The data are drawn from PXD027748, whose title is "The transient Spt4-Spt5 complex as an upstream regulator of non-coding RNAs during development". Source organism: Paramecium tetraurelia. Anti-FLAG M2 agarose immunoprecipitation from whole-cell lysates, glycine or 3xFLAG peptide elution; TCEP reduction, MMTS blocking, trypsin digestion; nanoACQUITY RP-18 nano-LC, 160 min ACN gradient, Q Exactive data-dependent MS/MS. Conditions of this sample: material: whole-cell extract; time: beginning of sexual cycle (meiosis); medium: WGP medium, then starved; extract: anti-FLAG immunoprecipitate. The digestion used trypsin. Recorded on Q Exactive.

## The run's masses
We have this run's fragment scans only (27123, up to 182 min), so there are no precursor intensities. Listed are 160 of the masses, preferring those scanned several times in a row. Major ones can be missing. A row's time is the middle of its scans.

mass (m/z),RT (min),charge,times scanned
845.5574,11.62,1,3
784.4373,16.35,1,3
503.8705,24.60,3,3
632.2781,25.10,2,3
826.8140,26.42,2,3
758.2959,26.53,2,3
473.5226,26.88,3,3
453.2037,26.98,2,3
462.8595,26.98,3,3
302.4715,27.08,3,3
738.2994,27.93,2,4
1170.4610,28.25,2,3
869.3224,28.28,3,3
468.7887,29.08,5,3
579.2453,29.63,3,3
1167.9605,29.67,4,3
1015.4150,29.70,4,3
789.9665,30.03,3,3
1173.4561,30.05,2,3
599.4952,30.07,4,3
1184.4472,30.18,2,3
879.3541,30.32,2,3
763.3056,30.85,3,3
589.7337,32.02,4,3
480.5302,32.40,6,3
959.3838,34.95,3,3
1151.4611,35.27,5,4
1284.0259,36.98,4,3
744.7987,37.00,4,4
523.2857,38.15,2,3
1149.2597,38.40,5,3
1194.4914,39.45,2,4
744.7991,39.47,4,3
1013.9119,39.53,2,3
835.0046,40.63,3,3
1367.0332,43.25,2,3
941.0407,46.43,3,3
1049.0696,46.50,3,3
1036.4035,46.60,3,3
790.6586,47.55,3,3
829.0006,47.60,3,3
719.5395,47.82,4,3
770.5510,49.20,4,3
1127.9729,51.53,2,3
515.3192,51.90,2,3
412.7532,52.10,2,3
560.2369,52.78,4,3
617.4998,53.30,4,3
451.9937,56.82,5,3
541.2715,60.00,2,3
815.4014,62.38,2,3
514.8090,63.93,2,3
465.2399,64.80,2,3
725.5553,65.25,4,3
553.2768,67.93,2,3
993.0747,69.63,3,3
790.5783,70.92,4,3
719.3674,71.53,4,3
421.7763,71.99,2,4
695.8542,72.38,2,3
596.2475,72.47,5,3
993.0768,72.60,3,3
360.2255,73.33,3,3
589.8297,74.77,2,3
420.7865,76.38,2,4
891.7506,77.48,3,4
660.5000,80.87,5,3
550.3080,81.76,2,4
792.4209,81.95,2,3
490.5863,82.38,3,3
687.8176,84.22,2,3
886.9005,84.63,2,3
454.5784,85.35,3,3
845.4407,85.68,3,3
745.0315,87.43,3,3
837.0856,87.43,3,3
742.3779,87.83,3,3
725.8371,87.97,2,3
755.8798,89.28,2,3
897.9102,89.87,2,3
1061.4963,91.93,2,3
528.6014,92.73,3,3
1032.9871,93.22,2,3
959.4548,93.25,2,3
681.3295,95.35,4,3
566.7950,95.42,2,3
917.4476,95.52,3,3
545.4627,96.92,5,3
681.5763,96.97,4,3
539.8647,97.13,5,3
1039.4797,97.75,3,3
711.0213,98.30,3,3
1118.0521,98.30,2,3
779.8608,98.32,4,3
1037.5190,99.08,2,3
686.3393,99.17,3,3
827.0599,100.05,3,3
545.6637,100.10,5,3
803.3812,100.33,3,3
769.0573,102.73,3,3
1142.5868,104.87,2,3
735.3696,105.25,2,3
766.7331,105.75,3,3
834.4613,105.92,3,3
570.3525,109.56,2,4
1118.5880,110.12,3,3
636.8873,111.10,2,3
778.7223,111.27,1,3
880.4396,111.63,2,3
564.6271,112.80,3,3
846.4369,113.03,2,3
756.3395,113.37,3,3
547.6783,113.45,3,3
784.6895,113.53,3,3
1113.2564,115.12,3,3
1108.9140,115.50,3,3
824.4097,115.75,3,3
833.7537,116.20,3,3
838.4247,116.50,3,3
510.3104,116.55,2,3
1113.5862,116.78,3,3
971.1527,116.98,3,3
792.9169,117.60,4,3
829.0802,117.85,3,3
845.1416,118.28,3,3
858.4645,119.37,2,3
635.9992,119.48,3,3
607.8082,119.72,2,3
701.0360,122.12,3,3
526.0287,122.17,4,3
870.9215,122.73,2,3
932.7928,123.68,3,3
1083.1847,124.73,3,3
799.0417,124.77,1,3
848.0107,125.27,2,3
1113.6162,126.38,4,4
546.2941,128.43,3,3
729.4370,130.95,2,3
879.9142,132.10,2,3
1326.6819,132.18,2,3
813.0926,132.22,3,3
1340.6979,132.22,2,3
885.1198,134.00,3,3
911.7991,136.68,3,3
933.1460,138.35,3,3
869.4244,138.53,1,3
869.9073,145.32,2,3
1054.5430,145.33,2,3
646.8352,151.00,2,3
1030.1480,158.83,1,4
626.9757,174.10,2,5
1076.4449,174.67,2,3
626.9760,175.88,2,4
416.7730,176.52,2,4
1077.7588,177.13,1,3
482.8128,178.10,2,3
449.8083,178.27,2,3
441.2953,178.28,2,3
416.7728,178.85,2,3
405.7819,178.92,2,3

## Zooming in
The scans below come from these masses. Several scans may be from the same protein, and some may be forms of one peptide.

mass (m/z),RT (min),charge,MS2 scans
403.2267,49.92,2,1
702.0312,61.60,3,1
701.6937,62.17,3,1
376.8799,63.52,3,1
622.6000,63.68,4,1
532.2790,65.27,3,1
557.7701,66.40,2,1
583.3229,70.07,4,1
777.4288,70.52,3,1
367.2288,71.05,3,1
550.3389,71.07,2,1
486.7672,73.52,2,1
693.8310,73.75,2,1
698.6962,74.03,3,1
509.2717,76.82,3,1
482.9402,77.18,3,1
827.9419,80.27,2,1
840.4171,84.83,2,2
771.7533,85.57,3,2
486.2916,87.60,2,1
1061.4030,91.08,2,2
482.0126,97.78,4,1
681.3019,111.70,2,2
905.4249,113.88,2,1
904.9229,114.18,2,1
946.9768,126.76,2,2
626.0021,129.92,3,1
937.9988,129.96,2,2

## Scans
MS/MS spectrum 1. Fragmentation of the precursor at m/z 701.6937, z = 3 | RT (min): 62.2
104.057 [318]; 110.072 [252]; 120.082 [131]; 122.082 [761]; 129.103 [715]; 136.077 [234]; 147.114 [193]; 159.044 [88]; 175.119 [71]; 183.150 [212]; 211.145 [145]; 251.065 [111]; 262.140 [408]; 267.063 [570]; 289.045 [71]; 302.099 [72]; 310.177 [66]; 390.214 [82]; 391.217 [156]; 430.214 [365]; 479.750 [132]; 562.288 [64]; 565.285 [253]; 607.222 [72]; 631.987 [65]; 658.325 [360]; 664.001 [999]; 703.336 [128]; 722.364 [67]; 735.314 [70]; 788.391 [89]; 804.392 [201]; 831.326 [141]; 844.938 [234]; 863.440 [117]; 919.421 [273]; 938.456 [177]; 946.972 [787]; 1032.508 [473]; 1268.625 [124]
Peak assignments:
y1 +R	175.12
y5	562.29
y7 +QN	804.39
y8 +D	919.42
y9 +L	1032.51
y11 +HV	1268.63
y16^2+	946.97
y17^3+ +P	664.00
b2 +IP	211.15
b6	722.36
y6-H2O	658.33
y16-NH3^2+	938.46
a2	183.15
immonium H	110.07
immonium Y	136.08
Candidate peptides:
1) IPPNHYIHVLDQNTNTAR	high
Source protein: Major vault protein (GSPATT00038537001, A0CI16)

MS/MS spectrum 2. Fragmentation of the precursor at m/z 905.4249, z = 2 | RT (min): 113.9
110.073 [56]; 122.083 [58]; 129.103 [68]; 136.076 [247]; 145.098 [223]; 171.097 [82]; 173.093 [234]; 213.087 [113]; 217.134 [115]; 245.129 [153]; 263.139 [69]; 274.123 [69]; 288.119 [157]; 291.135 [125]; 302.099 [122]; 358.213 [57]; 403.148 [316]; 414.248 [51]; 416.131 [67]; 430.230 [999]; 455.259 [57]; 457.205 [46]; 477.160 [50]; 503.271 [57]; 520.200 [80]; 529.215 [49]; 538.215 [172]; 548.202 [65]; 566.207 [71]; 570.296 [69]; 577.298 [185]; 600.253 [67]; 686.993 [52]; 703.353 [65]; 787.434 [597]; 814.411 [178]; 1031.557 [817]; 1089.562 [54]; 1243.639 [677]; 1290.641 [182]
Peak assignments:
y4	430.23
y5 +F	577.30
y7 +PL	787.43
y9 +PF	1031.56
y11 +PD	1243.64
b2 +TA	173.09
b3 +D	288.12
b4 +D	403.15
b5 +Y	566.21
y1-H2O	129.10
b5-H2O	548.20
a2	145.10
a5	538.22
internal-PD	213.09
internal-PF-CO	217.13
internal-PF	245.13
internal-ADD	302.10
internal-FPL	358.21
immonium Y	136.08
Candidate peptides:
1) TADDYPDPFPLFPGEK via the M+1 peak	very high
Source protein: Major vault protein (GSPATT00038537001, A0CI16)

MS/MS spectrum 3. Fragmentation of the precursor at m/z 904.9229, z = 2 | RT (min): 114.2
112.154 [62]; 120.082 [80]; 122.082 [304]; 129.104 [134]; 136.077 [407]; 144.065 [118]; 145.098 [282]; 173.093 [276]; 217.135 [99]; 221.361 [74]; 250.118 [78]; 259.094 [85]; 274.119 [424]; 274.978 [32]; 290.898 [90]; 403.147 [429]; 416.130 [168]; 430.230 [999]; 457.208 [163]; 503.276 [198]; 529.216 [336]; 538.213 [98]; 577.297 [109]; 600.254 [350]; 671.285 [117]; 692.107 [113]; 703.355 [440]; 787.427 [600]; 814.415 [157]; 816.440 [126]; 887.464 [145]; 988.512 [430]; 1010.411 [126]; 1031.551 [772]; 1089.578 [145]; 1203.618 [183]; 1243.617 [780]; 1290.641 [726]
Peak assignments:
y4	430.23
y5 +F	577.30
y7 +PL	787.43
y9 +PF	1031.55
y11 +PD	1243.62
b2 +TA	173.09
b4 +DD	403.15
a2	145.10
internal-PDPF	457.21
immonium F	120.08
immonium Y	136.08
Candidate peptides:
1) TADDYPDPFPLFPGEK	high
Source protein: Major vault protein (GSPATT00038537001, A0CI16)

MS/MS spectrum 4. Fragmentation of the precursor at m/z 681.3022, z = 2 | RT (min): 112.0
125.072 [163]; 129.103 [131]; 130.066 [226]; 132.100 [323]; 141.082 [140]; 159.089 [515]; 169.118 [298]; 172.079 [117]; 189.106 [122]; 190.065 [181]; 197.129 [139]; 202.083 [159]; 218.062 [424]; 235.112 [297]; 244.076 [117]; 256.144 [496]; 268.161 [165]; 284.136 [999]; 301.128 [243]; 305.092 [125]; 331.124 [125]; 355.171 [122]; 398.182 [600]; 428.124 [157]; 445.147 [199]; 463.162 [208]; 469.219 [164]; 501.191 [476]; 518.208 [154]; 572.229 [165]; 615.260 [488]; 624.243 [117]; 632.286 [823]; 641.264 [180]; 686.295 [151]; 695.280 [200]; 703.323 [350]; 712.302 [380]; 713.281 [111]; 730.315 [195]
Peak assignments:
y1 +I	132.10
y2 +C	235.11
y5 +PWN	632.29
y6 +A	703.32
b5	463.16
b8 +PVA	730.32
y4-NH3	518.21
y5-NH3	615.26
y6-NH3	686.30
b3-H2O	244.08
b5-H2O	445.15
b7-H2O	641.26
b8-H2O	712.30
b8-NH3	713.28
internal-PV	197.13
internal-NS	202.08
internal-WN	301.13
internal-CNS	305.09
internal-PWN	398.18
internal-APWN	469.22
internal-PWNC	501.19
immonium W	159.09
Candidate peptides:
1) GTCNSPVAPWNCI	high
Source protein: Granulins domain-containing protein (GSPATT00010084001, A0CSP5)

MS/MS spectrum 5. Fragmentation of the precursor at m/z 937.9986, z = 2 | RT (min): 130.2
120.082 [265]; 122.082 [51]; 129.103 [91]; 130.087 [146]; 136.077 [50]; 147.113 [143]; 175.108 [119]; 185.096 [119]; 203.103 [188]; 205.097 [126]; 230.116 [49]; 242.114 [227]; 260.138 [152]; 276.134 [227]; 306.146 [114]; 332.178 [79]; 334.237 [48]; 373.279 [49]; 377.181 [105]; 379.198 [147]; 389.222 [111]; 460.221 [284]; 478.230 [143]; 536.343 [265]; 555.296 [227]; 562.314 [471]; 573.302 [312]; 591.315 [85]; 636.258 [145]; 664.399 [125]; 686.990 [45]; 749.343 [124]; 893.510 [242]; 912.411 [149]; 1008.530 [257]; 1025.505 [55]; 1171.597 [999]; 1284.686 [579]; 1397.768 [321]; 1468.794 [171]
Peak assignments:
y1 +K	147.11
y3 +LL	373.28
y4 +Y	536.34
y5 +Q	664.40
y7 +TQ	893.51
y8 +D	1008.53
y9 +Y	1171.60
y10 +I	1284.69
y11 +L	1397.77
y12 +A	1468.79
b2 +TT	203.10
b5 +GFA	478.23
b6 +L	591.32
y1-H2O	129.10
y1-NH3	130.09
b3-H2O	242.11
b5-H2O	460.22
b6-H2O	573.30
a2	175.11
internal-GF	205.10
internal-TQ	230.12
internal-GFA	276.13
internal-TGF	306.15
internal-TGFA	377.18
internal-GFAL	389.22
immonium F	120.08
immonium Y	136.08
Candidate peptides:
1) TTGFALIYDTQQYLLK	very high
Source protein: 40S ribosomal protein S24 (GSPATT00032798001, A0BWM9)

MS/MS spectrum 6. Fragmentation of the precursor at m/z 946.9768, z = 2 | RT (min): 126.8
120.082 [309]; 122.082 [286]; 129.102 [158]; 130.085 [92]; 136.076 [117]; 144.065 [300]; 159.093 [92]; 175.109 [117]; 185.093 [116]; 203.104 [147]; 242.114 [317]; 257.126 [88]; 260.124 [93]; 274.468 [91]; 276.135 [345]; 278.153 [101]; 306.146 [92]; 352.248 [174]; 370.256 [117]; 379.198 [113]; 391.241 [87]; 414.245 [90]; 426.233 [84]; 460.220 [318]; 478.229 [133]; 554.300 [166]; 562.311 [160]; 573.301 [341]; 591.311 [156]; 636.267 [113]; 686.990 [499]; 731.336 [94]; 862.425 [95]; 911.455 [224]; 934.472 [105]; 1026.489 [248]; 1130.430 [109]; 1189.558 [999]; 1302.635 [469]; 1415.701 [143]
Peak assignments:
y2 +MK	278.15
y3 +L	391.24
y4 +Y	554.30
y7 +TQQ	911.46
y8 +D	1026.49
y9 +Y	1189.56
y10 +I	1302.64
y11 +L	1415.70
b2 +TT	203.10
b3 +G	260.12
b5 +FA	478.23
b6 +L	591.31
y1-H2O	129.10
y1-NH3	130.09
b2-H2O	185.09
b3-H2O	242.11
b5-H2O	460.22
b6-H2O	573.30
a2	175.11
internal-QQ	257.13
internal-GFA	276.14
internal-TGF	306.15
immonium F	120.08
immonium Y	136.08
Candidate peptides:
1) TTGFALIYDTQQYLMK	very high
Source protein: a variant or close relative of 40S ribosomal protein S24 (GSPATT00032798001, A0BWM9)

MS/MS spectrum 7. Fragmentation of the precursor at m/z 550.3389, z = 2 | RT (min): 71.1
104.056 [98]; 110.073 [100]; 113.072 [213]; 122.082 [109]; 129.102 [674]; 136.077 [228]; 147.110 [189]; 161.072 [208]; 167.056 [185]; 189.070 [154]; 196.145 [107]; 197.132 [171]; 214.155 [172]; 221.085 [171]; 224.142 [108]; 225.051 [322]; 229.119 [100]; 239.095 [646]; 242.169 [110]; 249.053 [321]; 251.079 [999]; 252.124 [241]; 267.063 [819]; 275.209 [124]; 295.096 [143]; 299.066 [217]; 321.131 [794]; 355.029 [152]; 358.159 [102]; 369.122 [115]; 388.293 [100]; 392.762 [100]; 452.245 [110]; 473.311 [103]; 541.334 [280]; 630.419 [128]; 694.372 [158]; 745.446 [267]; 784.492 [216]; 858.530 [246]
Peak assignments:
y2 +KK	275.21
y3 +I	388.29
y5 +LE	630.42
y6 +D	745.45
y7 +I	858.53
y1-H2O	129.10
b2-H2O	224.14
b6-H2O	694.37
a2	214.16
precursor-H2O^2+	541.33
Candidate peptides:
1) QLIDLEIKK	very high
Source protein: a variant or close relative of Major vault protein (GSPATT00038537001, A0CI16)

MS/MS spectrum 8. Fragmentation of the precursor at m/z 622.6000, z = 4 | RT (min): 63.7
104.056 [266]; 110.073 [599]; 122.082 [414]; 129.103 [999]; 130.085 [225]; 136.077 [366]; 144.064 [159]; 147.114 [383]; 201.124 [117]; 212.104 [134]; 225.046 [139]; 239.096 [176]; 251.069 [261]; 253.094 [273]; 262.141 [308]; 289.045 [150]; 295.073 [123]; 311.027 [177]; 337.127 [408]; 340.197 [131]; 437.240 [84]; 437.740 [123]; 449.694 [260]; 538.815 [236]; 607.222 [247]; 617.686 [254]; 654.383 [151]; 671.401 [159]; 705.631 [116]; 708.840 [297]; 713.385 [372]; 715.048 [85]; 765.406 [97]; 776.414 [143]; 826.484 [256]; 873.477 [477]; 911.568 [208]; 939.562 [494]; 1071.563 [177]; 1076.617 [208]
Peak assignments:
y1 +K	147.11
y7	776.41
y8 +P	873.48
y8^2+	437.24
y10 +PT	1071.56
b6	713.39
b7 +L	826.48
b8 +L	939.56
b9 +H	1076.62
b9^2+	538.82
y1-H2O	129.10
y1-NH3	130.09
y14-H2O^2+	765.41
a8	911.57
internal-PNK	340.20
immonium H	110.07
y8^2+ iso1	437.74
Candidate peptides:
1) RQLSVELLHPNKPTPSQESVVK via the M+1 peak	high
Source protein: 40S ribosomal protein S24 (GSPATT00032798001, A0BWM9)

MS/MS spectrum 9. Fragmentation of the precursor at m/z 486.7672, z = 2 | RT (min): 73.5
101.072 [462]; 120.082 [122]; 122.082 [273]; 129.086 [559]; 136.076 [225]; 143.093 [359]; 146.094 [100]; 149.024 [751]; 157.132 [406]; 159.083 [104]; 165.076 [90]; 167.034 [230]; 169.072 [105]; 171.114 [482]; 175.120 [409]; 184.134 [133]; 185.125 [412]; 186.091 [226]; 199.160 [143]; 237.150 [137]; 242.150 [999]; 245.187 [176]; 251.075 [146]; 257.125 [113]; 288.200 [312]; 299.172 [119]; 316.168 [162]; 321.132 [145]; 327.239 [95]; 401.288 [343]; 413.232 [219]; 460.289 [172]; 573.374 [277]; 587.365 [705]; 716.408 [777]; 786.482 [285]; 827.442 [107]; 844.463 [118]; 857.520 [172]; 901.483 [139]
Peak assignments:
y1 +R	175.12
y2 +I	288.20
y3 +L	401.29
y4 +W	587.37
y5 +E	716.41
y6 +Q	844.46
y7 +G	901.48
b3 +AGQ	257.13
y6-NH3	827.44
a2	101.07
Candidate peptides:
1) AGQEWLIR	very high
Source protein: Major vault protein (GSPATT00038537001, A0CI16)

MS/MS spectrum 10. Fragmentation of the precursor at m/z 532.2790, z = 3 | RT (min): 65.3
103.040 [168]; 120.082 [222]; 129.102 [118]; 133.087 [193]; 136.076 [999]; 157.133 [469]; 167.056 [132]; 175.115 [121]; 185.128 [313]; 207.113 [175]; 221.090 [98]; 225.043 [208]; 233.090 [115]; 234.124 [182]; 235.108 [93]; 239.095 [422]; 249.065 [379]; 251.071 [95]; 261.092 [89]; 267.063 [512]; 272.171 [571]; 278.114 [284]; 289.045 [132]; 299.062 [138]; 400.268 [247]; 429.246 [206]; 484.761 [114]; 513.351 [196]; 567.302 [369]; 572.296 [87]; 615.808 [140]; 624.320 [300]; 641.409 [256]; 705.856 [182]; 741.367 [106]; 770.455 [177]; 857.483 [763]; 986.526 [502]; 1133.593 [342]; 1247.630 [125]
Peak assignments:
y2 +PR	272.17
y3 +K	400.27
y4 +L	513.35
y5 +Q	641.41
y6 +E	770.46
y7 +S	857.48
y7^2+	429.25
y8 +E	986.53
y9 +F	1133.59
y9^2+	567.30
y10 +N	1247.63
y10^2+	624.32
y11^2+ +Y	705.86
y12^2+ +A	741.37
b2 +IA	185.13
y8-H2O^2+	484.76
y10-NH3^2+	615.81
a2	157.13
internal-AY-CO	207.11
internal-AY	235.11
internal-YN	278.11
immonium F	120.08
immonium Y	136.08
Candidate peptides:
1) IAYNFESEQLKPR	very high
Source protein: Major vault protein (GSPATT00038537001, A0CI16)

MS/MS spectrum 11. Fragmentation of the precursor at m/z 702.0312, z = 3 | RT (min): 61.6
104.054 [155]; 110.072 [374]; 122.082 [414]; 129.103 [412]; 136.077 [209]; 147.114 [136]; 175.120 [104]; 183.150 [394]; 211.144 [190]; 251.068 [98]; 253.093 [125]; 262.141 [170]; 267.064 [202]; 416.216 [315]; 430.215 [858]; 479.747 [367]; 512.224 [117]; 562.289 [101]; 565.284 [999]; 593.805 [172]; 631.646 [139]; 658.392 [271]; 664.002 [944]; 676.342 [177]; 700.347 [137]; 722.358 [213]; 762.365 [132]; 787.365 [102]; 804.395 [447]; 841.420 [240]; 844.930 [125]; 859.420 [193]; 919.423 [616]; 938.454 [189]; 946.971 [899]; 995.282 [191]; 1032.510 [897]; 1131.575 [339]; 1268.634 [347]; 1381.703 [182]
Peak assignments:
y1 +R	175.12
y5	562.29
y6 +N	676.34
y7 +Q	804.40
y8 +D	919.42
y9 +L	1032.51
y10 +V	1131.58
y11 +H	1268.63
y12 +I	1381.70
y14^2+ +HY	841.42
y16^2+ +PN	946.97
y16^3+	631.65
y17^3+ +P	664.00
b2 +IP	211.14
b6	722.36
y7-NH3	787.37
y16-NH3^2+	938.45
a2	183.15
internal-PNHY	512.22
internal-PNHYIH	762.37
immonium H	110.07
immonium Y	136.08
Candidate peptides:
1) IPPNHYIHVLDQNTNTAR via the M+1 peak	very high
Source protein: Major vault protein (GSPATT00038537001, A0CI16)

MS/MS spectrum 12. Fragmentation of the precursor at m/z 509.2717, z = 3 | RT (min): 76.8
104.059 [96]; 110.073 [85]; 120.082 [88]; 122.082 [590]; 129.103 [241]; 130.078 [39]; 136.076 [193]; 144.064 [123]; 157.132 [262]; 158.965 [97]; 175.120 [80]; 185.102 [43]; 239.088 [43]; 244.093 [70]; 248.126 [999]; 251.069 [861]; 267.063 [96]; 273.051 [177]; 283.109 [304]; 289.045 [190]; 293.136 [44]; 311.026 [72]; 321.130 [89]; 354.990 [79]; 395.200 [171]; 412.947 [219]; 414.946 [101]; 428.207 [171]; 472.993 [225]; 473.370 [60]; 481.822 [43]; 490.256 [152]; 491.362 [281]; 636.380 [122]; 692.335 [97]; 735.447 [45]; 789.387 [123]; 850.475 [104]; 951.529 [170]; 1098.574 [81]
Peak assignments:
y1 +R	175.12
y5	636.38
y6 +V	735.45
y7 +D	850.48
y8 +T	951.53
y9 +F	1098.57
b4	428.21
a2	157.13
immonium F	120.08
immonium Y	136.08
Candidate peptides:
1) ALNEFTDVYGIKR	very high
Source protein: Major vault protein (GSPATT00038537001, A0CI16)

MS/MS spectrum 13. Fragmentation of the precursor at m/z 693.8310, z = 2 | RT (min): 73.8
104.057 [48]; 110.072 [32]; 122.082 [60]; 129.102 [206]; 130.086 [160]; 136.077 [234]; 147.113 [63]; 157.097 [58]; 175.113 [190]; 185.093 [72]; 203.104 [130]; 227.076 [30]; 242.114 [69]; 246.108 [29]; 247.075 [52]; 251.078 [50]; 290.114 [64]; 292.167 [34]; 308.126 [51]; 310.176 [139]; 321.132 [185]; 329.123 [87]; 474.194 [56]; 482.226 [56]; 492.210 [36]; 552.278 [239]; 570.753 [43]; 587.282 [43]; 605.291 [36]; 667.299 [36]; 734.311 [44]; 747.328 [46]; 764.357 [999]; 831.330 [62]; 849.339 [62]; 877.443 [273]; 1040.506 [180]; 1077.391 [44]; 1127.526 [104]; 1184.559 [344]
Peak assignments:
y4	552.28
y5 +D	667.30
y6 +P	764.36
y7 +L	877.44
y8 +Y	1040.51
y10 +GS	1184.56
b2 +TT	203.10
y6-NH3	747.33
b2-H2O	185.09
b3-H2O	242.11
b5-H2O	492.21
b6-H2O	605.29
internal-TGS	246.11
internal-GSY-H2O	290.11
internal-GSY	308.13
immonium Y	136.08
Candidate peptides:
1) TTGSYLPDTFER	very high
Source protein: Major vault protein (GSPATT00038537001, A0CI16)

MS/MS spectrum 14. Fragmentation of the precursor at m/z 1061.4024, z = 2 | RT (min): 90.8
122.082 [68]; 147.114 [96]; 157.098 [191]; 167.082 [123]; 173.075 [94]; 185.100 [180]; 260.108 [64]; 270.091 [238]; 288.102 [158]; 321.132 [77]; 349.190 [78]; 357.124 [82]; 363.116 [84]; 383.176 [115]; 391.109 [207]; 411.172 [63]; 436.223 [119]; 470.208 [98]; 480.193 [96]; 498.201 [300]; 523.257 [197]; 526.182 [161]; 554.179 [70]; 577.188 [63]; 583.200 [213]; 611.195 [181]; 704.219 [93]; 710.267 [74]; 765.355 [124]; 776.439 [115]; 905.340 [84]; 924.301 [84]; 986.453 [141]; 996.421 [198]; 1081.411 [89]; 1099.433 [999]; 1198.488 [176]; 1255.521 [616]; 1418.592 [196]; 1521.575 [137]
Peak assignments:
y1 +K	147.11
y3 +CV	349.19
y4 +S	436.22
y5 +S	523.26
y7 +NQ	765.36
y9 +CQ	996.42
y10 +C	1099.43
y11 +V	1198.49
y12 +G	1255.52
y13 +Y	1418.59
y14 +C	1521.58
b4	411.17
b5 +S	498.20
b7 +CC	704.22
b9 +YG	924.30
y10-H2O	1081.41
b5-H2O	480.19
b6-H2O	583.20
a4	383.18
a5	470.21
internal-GV	157.10
internal-GVC	260.11
internal-CPS-H2O	270.09
internal-CPS	288.10
internal-GVCC	363.12
internal-CPSC	391.11
internal-PSCCYG	611.20
Candidate peptides:
1) (pyro)-QVCPSCCYGVCCQNQSSCVK	very high
Source protein: Granulins domain-containing protein (GSPATT00010084001, A0CSP5)

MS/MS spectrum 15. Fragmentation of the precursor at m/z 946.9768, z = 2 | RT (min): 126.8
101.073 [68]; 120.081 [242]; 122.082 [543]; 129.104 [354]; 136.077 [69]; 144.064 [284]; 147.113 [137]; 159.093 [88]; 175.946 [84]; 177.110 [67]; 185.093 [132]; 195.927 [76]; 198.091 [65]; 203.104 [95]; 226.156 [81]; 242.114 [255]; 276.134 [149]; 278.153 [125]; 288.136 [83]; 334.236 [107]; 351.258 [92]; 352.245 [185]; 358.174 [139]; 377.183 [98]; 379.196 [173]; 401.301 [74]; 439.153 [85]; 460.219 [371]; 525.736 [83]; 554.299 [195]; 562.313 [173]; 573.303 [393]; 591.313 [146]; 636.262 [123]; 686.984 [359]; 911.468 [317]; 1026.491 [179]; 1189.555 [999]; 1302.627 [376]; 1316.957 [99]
The same precursor as scan 6 and at about the same time. The peaks in common include scan 6's b2, b6, y2, y4, y7, y8, y9 and y10.
Peak assignments:
y1 +K	147.11
y2 +M	278.15
y4 +YL	554.30
y7 +TQQ	911.47
y8 +D	1026.49
y9 +Y	1189.56
y10 +I	1302.63
b2 +TT	203.10
b6	591.31
y1-H2O	129.10
b2-H2O	185.09
b3-H2O	242.11
b5-H2O	460.22
b6-H2O	573.30
internal-GFA	276.13
internal-TQQ	358.17
internal-TGFA	377.18
immonium F	120.08
immonium Y	136.08
Candidate peptides:
1) TTGFALIYDTQQYLMK	very high
Source protein: a variant or close relative of 40S ribosomal protein S24 (GSPATT00032798001, A0BWM9)

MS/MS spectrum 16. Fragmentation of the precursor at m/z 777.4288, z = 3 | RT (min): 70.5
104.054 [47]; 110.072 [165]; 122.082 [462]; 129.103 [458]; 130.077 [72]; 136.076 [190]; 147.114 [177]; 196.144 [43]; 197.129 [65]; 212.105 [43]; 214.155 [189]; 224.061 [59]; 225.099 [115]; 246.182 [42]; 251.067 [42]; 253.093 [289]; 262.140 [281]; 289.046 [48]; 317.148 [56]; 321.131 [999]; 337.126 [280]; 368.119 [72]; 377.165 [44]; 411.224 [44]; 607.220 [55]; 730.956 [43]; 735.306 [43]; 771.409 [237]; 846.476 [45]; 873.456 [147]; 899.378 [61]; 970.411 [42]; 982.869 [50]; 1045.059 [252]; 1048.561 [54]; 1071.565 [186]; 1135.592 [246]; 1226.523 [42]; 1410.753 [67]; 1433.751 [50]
Peak assignments:
y1 +K	147.11
y2 +V	246.18
y8	873.46
y10 +PT	1071.57
y13 +PNK	1410.75
y19^2+	1045.06
y1-H2O	129.10
b4-NH3	411.22
a2	214.16
immonium H	110.07
Candidate peptides:
1) QLSVELLHPNKPTPSQESVVK	high
Source protein: 40S ribosomal protein S24 (GSPATT00032798001, A0BWM9)

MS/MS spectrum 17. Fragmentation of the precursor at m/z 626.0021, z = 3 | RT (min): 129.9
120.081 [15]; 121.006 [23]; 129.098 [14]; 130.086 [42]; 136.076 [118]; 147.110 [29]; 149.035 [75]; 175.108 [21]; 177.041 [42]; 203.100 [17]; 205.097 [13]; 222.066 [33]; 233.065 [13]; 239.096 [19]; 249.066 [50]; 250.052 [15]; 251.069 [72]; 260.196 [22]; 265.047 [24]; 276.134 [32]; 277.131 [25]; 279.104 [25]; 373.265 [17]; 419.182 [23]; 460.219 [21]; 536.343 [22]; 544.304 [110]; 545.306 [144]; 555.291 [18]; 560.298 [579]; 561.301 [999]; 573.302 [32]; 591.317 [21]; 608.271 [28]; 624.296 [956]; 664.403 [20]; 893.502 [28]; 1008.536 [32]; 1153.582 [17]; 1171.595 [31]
Peak assignments:
y1 +K	147.11
y2 +L	260.20
y4 +YL	536.34
y5 +Q	664.40
y7 +TQ	893.50
y8 +D	1008.54
y9 +Y	1171.60
b2 +TT	203.10
b6	591.32
y1-NH3	130.09
y9-H2O	1153.58
b5-H2O	460.22
b6-H2O	573.30
a2	175.11
immonium F	120.08
immonium Y	136.08
Candidate peptides:
1) TTGFALIYDTQQYLLK via the M+1 peak	high
Source protein: 40S ribosomal protein S24 (GSPATT00032798001, A0BWM9)

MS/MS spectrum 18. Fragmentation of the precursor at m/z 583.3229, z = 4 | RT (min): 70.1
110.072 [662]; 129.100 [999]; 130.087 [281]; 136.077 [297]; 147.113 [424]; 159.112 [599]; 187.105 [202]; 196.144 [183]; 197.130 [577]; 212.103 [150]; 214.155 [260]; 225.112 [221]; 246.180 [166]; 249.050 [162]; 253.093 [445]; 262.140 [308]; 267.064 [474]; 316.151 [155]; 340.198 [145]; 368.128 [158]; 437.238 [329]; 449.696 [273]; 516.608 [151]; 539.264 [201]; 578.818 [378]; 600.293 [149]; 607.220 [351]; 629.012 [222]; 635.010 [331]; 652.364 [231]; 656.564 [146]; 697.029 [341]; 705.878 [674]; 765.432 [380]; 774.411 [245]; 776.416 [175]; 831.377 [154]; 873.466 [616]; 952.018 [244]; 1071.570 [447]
The same neutral mass as scan 16, at another charge and at about the same time. Shared peaks include that scan's y1, y2, y8 and y10.
Peak assignments:
y1 +K	147.11
y2 +V	246.18
y7	776.42
y8 +P	873.47
y8^2+	437.24
y10 +PT	1071.57
y13^2+ +PNK	705.88
y14^2+ +H	774.41
y14^3+	516.61
y17^2+ +ELL	952.02
y17^3+	635.01
y1-NH3	130.09
b6-H2O	652.36
a2	214.16
precursor-H2O^4+	578.82
internal-PN	212.10
internal-SVE	316.15
internal-PNK	340.20
immonium H	110.07
Candidate peptides:
1) QLSVELLHPNKPTPSQESVVK	high
Source protein: 40S ribosomal protein S24 (GSPATT00032798001, A0BWM9)

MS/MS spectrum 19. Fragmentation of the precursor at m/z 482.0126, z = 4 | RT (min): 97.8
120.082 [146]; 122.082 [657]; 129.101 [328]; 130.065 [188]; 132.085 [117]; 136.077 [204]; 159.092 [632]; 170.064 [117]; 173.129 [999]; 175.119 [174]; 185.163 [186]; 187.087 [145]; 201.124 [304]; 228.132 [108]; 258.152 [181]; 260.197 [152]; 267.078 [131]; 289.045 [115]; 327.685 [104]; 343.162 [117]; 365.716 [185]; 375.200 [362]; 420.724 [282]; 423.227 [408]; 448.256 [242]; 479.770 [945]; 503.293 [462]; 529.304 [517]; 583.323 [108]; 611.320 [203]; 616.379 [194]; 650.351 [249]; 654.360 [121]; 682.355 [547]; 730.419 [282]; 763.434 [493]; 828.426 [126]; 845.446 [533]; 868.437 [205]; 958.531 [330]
Peak assignments: no assignments
Candidate peptides: no peptide assigned

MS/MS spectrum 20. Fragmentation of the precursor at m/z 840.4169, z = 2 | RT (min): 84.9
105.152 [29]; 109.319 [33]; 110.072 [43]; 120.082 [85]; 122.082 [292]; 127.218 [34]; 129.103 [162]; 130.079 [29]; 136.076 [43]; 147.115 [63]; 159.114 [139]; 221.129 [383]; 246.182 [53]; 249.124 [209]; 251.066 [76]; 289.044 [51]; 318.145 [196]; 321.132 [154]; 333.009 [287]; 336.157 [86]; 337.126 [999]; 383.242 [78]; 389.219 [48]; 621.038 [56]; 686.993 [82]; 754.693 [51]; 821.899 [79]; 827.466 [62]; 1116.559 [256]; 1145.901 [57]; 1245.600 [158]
Peak assignments:
y1 +K	147.12
y2 +V	246.18
y3 +H	383.24
y7	827.47
y10 +SDS	1116.56
y11 +E	1245.60
b2 +TF	249.12
b3 +S	336.16
y1-H2O	129.10
b3-H2O	318.15
a2	221.13
immonium H	110.07
immonium F	120.08
Candidate peptides:
1) TFSVESDSPSFLHVK	very high
Source protein: Granulins domain-containing protein (GSPATT00010084001, A0CSP5)

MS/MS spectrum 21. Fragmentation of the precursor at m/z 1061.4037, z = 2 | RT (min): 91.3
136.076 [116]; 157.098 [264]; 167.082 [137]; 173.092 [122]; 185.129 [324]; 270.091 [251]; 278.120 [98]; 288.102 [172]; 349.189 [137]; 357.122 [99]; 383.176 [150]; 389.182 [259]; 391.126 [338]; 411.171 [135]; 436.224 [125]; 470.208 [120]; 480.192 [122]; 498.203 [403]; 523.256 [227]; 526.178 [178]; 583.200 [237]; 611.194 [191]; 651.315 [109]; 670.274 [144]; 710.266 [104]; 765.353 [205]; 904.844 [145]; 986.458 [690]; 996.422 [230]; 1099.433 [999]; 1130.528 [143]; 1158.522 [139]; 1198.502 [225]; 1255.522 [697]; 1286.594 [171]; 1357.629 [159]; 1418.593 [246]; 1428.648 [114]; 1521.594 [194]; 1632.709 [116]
Same precursor as scan 14. Recurring here: that scan's y5, y7, y9, y10, y11, y12, y13 and y14.
Peak assignments:
y3 +CVK	349.19
y4 +S	436.22
y5 +S	523.26
y6 +Q	651.32
y7 +N	765.35
y9 +CQ	996.42
y10 +C	1099.43
y11 +V	1198.50
y12 +G	1255.52
y13 +Y	1418.59
y14 +C	1521.59
y17^2+ +PSC	904.84
b4	411.17
b5 +S	498.20
b5-H2O	480.19
b6-H2O	583.20
a4	383.18
a5	470.21
internal-GV	157.10
internal-CPS-H2O	270.09
internal-CPS	288.10
internal-PSCCYG	611.19
immonium Y	136.08
Candidate peptides:
1) (pyro)-QVCPSCCYGVCCQNQSSCVK	very high
Source protein: Granulins domain-containing protein (GSPATT00010084001, A0CSP5)

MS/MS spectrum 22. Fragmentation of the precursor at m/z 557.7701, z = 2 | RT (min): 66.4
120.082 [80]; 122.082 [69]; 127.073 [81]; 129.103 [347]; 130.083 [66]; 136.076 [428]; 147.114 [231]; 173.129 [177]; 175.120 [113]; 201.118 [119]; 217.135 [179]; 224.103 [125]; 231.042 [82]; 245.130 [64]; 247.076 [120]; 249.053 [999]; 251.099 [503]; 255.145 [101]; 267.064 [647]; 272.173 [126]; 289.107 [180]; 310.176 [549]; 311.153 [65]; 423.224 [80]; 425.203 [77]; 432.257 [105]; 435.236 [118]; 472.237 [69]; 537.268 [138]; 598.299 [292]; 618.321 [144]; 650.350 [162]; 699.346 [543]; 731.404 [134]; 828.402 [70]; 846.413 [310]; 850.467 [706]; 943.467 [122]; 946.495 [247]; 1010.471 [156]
Peak assignments:
y1 +R	175.12
y2 +P	272.17
y3 +Y	435.24
y4 +Y	598.30
y5 +T	699.35
y6 +F	846.41
y7 +P	943.47
y7^2+	472.24
y2-NH3	255.15
y6-H2O	828.40
immonium F	120.08
immonium Y	136.08
Candidate peptides:
1) NGPFTYYPR	very high
Source protein: Major vault protein (GSPATT00038537001, A0CI16)
Another precursor seems to contribute: DYNNTLSQLADKER (3+), giving y3 432.26, y5 618.32, y6 731.40, y8 946.50

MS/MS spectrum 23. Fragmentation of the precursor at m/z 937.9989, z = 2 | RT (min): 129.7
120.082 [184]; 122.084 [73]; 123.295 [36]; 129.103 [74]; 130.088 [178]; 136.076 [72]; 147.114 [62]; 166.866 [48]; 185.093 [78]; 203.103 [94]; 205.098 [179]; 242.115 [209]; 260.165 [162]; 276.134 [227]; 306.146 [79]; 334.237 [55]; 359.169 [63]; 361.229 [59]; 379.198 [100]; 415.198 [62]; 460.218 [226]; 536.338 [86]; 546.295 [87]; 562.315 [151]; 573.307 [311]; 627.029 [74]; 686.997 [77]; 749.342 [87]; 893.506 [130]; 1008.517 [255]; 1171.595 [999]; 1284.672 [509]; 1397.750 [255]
Same precursor as scan 5. Recurring here: scan 5's b2, y1, y4, y7, y8, y9, y10 and y11.
Peak assignments:
y1 +K	147.11
y4 +YLL	536.34
y7 +TQQ	893.51
y8 +D	1008.52
y9 +Y	1171.60
y10 +I	1284.67
y11 +L	1397.75
b2 +TT	203.10
y1-H2O	129.10
y1-NH3	130.09
b2-H2O	185.09
b3-H2O	242.12
b5-H2O	460.22
b6-H2O	573.31
internal-GFA	276.13
immonium F	120.08
immonium Y	136.08
Candidate peptides:
1) TTGFALIYDTQQYLLK	very high
Source protein: 40S ribosomal protein S24 (GSPATT00032798001, A0BWM9)

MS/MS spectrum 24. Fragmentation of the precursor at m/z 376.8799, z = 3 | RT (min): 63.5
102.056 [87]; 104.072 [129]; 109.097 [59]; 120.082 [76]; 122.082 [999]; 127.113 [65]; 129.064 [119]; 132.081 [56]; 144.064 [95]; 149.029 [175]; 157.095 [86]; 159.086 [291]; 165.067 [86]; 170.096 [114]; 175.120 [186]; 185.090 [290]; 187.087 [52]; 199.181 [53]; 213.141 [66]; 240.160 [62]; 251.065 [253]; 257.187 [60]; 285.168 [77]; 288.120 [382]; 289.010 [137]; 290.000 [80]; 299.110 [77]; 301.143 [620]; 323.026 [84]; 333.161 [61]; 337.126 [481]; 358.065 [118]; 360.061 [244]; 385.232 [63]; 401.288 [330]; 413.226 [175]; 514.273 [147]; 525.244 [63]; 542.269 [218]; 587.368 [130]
Against scan 9, the neutral mass is about 156.10 Da heavier. The peaks in common include scan 9's y1, y3 and y4. Moved by the same mass: that scan's b3 to 413.23 (b4 here).
Peak assignments:
y1 +R	175.12
y3 +LI	401.29
y4 +W	587.37
b3 +RAG	285.17
b4 +Q	413.23
b5 +E	542.27
b5-NH3	525.24
a4	385.23
a5	514.27
immonium E	102.06
Candidate peptides:
1) RAGQEWLIR	high
Source protein: Major vault protein (GSPATT00038537001, A0CI16)

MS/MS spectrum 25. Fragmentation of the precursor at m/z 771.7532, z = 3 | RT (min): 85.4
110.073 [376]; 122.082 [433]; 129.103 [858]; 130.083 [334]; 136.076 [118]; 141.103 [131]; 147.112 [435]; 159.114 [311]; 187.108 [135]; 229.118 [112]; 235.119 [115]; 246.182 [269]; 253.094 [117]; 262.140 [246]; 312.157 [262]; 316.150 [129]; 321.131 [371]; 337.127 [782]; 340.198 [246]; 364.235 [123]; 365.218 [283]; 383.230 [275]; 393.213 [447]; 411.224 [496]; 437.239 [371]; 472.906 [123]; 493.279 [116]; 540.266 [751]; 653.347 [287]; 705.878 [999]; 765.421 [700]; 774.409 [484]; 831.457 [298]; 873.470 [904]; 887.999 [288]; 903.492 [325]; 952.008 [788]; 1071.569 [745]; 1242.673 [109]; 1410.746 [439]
Against scan 18, this peptide measures about 17.02 Da lighter. The peaks in common include that scan's y1, y2, y8, y8^2+, y10, y13^2+, y14^2+ and y17^2+.
Peak assignments:
y1 +K	147.11
y2 +V	246.18
y8	873.47
y8^2+	437.24
y10 +PT	1071.57
y13 +PNK	1410.75
y13^2+	705.88
y14^2+ +H	774.41
y17^2+ +ELL	952.01
b3 +(pyro)-QLS	312.16
b4 +V	411.22
b5 +E	540.27
b6 +L	653.35
b8 +LH	903.49
b11 +PNK	1242.67
y1-H2O	129.10
y14-H2O^2+	765.42
b4-H2O	393.21
a4	383.23
internal-SV-CO	159.11
internal-SV	187.11
internal-VE	229.12
internal-HP	235.12
internal-SVE	316.15
internal-PNK	340.20
internal-LLH	364.24
internal-ELLH	493.28
immonium H	110.07
Candidate peptides:
1) (pyro)-QLSVELLHPNKPTPSQESVVK	very high
Source protein: 40S ribosomal protein S24 (GSPATT00032798001, A0BWM9)

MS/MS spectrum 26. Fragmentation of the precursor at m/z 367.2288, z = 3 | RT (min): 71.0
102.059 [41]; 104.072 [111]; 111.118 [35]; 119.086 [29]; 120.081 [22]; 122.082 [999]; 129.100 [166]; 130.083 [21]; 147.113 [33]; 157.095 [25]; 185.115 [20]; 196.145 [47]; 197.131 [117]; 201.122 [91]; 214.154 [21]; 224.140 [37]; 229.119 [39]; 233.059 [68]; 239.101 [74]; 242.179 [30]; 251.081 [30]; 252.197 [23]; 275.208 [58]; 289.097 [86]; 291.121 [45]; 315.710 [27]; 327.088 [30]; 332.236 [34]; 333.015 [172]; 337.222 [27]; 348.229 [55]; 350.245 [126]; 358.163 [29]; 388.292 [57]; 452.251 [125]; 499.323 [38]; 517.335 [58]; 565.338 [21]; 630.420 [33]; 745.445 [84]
The same neutral mass as scan 7, in a different charge state and at about the same time. Shared peaks include scan 7's y2, y3, y5 and y6.
Peak assignments:
y1 +K	147.11
y2 +K	275.21
y3 +I	388.29
y4 +E	517.34
y5 +L	630.42
y5^2+	315.71
y6 +D	745.45
y4-H2O	499.32
b2-H2O	224.14
b3-H2O	337.22
b4-H2O	452.25
b5-H2O	565.34
a2	214.15
Candidate peptides:
1) QLIDLEIKK	very high
Source protein: a variant or close relative of Major vault protein (GSPATT00038537001, A0CI16)

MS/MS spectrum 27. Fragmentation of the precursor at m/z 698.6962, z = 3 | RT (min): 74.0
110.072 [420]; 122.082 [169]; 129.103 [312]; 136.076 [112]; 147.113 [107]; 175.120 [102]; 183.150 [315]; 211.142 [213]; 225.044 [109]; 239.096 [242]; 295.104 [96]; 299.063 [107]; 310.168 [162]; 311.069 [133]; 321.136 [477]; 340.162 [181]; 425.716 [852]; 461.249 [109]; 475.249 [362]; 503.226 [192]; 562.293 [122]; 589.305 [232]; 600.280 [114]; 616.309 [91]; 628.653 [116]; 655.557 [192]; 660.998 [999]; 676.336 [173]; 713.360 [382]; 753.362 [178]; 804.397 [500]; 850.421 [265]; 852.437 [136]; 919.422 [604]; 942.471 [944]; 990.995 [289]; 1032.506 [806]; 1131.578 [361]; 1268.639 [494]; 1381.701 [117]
Peak assignments:
y1 +R	175.12
y4 +NTA	461.25
y5 +T	562.29
y6 +N	676.34
y7 +Q	804.40
y8 +D	919.42
y9 +L	1032.51
y10 +V	1131.58
y11 +H	1268.64
y12 +I	1381.70
y16^2+	942.47
y16^3+	628.65
y17^2+ +P	991.00
y17^3+	661.00
b2 +IP	211.14
b6	713.36
a2	183.15
internal-PNQ	340.16
internal-PNQY	503.23
internal-PPNQY	600.28
internal-PNQYI	616.31
internal-PNQYIH	753.36
immonium H	110.07
immonium Y	136.08
Candidate peptides:
1) IPPNQYIHVLDQNTNTAR	very high
Source protein: a variant or close relative of Major vault protein (GSPATT00038537001, A0CI16)

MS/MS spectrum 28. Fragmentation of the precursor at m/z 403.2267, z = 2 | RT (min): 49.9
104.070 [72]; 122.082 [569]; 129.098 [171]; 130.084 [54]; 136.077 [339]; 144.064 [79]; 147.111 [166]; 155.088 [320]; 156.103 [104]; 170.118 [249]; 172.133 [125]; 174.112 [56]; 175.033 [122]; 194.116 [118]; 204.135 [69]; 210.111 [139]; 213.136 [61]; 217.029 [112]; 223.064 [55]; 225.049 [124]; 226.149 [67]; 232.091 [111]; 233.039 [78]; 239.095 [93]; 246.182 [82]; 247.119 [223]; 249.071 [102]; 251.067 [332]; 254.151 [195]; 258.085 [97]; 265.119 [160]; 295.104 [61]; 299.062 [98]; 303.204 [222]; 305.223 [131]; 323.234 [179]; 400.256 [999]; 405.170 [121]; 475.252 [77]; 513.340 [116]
Peak assignments:
y1 +K	147.11
y2 +V	246.18
y3 +G	303.20
y4 +P	400.26
y5 +I	513.34
y1-NH3	130.08
a2	265.12
internal-PGV	254.15
immonium Y	136.08
Candidate peptides:
1) EYIPGVK	very high
Source protein: Major vault protein (GSPATT00038537001, A0CI16)

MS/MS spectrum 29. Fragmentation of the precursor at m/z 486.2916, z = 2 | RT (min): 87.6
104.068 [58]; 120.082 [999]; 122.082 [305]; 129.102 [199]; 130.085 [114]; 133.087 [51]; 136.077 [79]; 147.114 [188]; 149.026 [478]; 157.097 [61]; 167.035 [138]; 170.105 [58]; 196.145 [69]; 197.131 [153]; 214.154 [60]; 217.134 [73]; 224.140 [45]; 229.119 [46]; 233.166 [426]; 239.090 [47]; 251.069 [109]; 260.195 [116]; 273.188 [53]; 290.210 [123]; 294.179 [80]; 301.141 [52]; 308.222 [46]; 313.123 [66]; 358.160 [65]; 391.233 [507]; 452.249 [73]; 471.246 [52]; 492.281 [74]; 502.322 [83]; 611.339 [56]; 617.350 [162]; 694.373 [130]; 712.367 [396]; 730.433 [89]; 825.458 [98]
Relative to scan 7, this peptide measures about 128.09 Da lighter. Moved by the same mass: that scan's y2 to 147.11 (y1 here), y3 to 260.20 (y2 here), y5 to 502.32 (y4 here), y6 to 617.35 (y5 here), y7 to 730.43 (y6 here).
Peak assignments:
y1 +K	147.11
y2 +I	260.20
y4 +LE	502.32
y5 +D	617.35
y6 +I	730.43
b7	825.46
y1-H2O	129.10
y1-NH3	130.09
b2-H2O	224.14
b4-H2O	452.25
b6-H2O	694.37
a2	214.15
Candidate peptides:
1) QLIDLEIK	high
Source protein: a variant or close relative of Major vault protein (GSPATT00038537001, A0CI16)

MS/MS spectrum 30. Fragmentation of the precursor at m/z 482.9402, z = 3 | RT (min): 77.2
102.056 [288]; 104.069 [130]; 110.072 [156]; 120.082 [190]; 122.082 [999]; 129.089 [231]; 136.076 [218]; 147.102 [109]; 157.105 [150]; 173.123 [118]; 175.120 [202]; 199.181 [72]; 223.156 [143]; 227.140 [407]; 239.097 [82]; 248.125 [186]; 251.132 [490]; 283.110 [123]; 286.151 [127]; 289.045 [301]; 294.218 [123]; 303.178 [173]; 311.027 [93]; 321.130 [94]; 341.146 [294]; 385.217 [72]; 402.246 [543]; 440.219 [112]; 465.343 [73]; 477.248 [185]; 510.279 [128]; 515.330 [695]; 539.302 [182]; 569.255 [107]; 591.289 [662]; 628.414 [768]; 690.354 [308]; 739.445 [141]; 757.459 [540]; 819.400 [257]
Peak assignments:
y1 +R	175.12
y2 +Q	303.18
y3 +V	402.25
y4 +L	515.33
y5 +I	628.41
y6 +E	757.46
b4	477.25
b5 +N	591.29
b6 +V	690.35
b7 +E	819.40
y2-NH3	286.15
y3-NH3	385.22
y6-H2O	739.45
a2	223.16
internal-PEN	341.15
internal-PENVE	569.26
immonium E	102.06
immonium H	110.07
Candidate peptides:
1) HLPENVEILVQR	very high
Source protein: Major vault protein (GSPATT00038537001, A0CI16)

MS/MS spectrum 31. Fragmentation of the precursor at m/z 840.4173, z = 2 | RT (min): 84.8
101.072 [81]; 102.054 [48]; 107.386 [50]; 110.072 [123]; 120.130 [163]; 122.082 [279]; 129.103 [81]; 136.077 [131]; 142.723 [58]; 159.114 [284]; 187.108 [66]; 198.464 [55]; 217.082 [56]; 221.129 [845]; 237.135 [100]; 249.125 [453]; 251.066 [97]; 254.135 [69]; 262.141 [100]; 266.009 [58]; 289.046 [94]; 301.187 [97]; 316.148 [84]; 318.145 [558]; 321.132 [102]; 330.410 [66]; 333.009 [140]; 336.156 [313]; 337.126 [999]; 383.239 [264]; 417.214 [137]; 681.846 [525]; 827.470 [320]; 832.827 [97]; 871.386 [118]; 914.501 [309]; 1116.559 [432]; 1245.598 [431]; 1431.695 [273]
Same precursor as scan 20 and at about the same time. The peaks in common include that scan's b2, b3, y3, y7, y10 and y11.
Peak assignments:
y3 +HVK	383.24
y7	827.47
y8 +S	914.50
y10 +SD	1116.56
y11 +E	1245.60
y13 +SV	1431.70
b2 +TF	249.13
b3 +S	336.16
b3-H2O	318.15
b4-H2O	417.21
a2	221.13
internal-ES	217.08
internal-HV	237.14
internal-SVE	316.15
immonium E	102.05
immonium H	110.07
Candidate peptides:
1) TFSVESDSPSFLHVK	very high
Source protein: Granulins domain-containing protein (GSPATT00010084001, A0CSP5)

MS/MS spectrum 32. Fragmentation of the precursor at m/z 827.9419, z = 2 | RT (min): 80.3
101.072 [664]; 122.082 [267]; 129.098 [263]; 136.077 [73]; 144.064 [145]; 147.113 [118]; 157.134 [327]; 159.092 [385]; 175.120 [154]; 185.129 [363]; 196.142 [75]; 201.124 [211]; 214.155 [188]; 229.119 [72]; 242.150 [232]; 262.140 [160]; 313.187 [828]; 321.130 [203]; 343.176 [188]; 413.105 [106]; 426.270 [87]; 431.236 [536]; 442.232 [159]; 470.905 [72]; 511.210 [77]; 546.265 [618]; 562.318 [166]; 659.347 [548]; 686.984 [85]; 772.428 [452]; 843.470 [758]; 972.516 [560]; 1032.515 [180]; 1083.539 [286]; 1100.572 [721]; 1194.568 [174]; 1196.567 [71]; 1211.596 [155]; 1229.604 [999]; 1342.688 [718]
Peak assignments:
y1 +R	175.12
y3 +QQ	431.24
y4 +D	546.27
y5 +L	659.35
y6 +L	772.43
y7 +A	843.47
y8 +E	972.52
y9 +Q	1100.57
y10 +E	1229.60
y11 +I	1342.69
b2 +AL	185.13
b3 +Q	313.19
b4 +I	426.27
y9-NH3	1083.54
y10-H2O	1211.60
a2	157.13
internal-LD-CO	201.12
internal-LQ-CO	214.16
internal-LD	229.12
internal-LQ	242.15
internal-QEAL	442.23
immonium Q	101.07
Candidate peptides:
1) ALQIEQEALLDQQR	very high
Source protein: a variant or close relative of Major vault protein (GSPATT00038537001, A0CI16)

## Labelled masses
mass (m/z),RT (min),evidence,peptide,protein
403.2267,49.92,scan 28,EYIPGVK,Major vault protein (A0CI16)
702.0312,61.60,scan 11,IPPNHYIHVLDQNTNTAR via the M+1 peak,Major vault protein (A0CI16)
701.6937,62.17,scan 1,IPPNHYIHVLDQNTNTAR,Major vault protein (A0CI16)
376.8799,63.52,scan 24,RAGQEWLIR,Major vault protein (A0CI16)
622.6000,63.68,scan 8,RQLSVELLHPNKPTPSQESVVK via the M+1 peak,40S ribosomal protein S24 (A0BWM9)
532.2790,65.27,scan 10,IAYNFESEQLKPR,Major vault protein (A0CI16)
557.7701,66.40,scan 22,NGPFTYYPR,Major vault protein (A0CI16)
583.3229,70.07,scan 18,QLSVELLHPNKPTPSQESVVK,40S ribosomal protein S24 (A0BWM9)
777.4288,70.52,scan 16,QLSVELLHPNKPTPSQESVVK,40S ribosomal protein S24 (A0BWM9)
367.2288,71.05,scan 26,QLIDLEIKK,a variant or close relative of Major vault protein (A0CI16)
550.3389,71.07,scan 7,QLIDLEIKK,a variant or close relative of Major vault protein (A0CI16)
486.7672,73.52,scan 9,AGQEWLIR,Major vault protein (A0CI16)
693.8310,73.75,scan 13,TTGSYLPDTFER,Major vault protein (A0CI16)
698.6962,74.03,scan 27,IPPNQYIHVLDQNTNTAR,a variant or close relative of Major vault protein (A0CI16)
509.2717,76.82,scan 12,ALNEFTDVYGIKR,Major vault protein (A0CI16)
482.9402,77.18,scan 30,HLPENVEILVQR,Major vault protein (A0CI16)
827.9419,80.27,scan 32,ALQIEQEALLDQQR,a variant or close relative of Major vault protein (A0CI16)
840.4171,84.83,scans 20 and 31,TFSVESDSPSFLHVK,Granulins domain-containing protein (A0CSP5)
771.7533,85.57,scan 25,(pyro)-QLSVELLHPNKPTPSQESVVK,40S ribosomal protein S24 (A0BWM9)
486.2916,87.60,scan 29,QLIDLEIK,a variant or close relative of Major vault protein (A0CI16)
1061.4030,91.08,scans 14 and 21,(pyro)-QVCPSCCYGVCCQNQSSCVK,Granulins domain-containing protein (A0CSP5)
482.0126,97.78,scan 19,no label,-
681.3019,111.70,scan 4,GTCNSPVAPWNCI,Granulins domain-containing protein (A0CSP5)
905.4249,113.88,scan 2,TADDYPDPFPLFPGEK via the M+1 peak,Major vault protein (A0CI16)
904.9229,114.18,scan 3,TADDYPDPFPLFPGEK,Major vault protein (A0CI16)
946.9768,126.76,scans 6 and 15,TTGFALIYDTQQYLMK,a variant or close relative of 40S ribosomal protein S24 (A0BWM9)
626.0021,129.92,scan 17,TTGFALIYDTQQYLLK via the M+1 peak,40S ribosomal protein S24 (A0BWM9)
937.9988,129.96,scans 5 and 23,TTGFALIYDTQQYLLK,40S ribosomal protein S24 (A0BWM9)

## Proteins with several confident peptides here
- Scans 1, 2, 3, 7, 9, 10, 11, 12, 13, 22, 24, 26, 27, 28, 29, 30 and 32: 14 peptides of Major vault protein (GSPATT00038537001, A0CI16) or of its close relatives.
- Scans 4, 14, 20, 21 and 31: 3 peptides of Granulins domain-containing protein (GSPATT00010084001, A0CSP5). These scans cover residues 78-125 of its 125 residues.
- Scans 5, 6, 8, 15, 16, 17, 18, 23 and 25: 4 peptides of 40S ribosomal protein S24 (GSPATT00032798001, A0BWM9) or of its close relatives.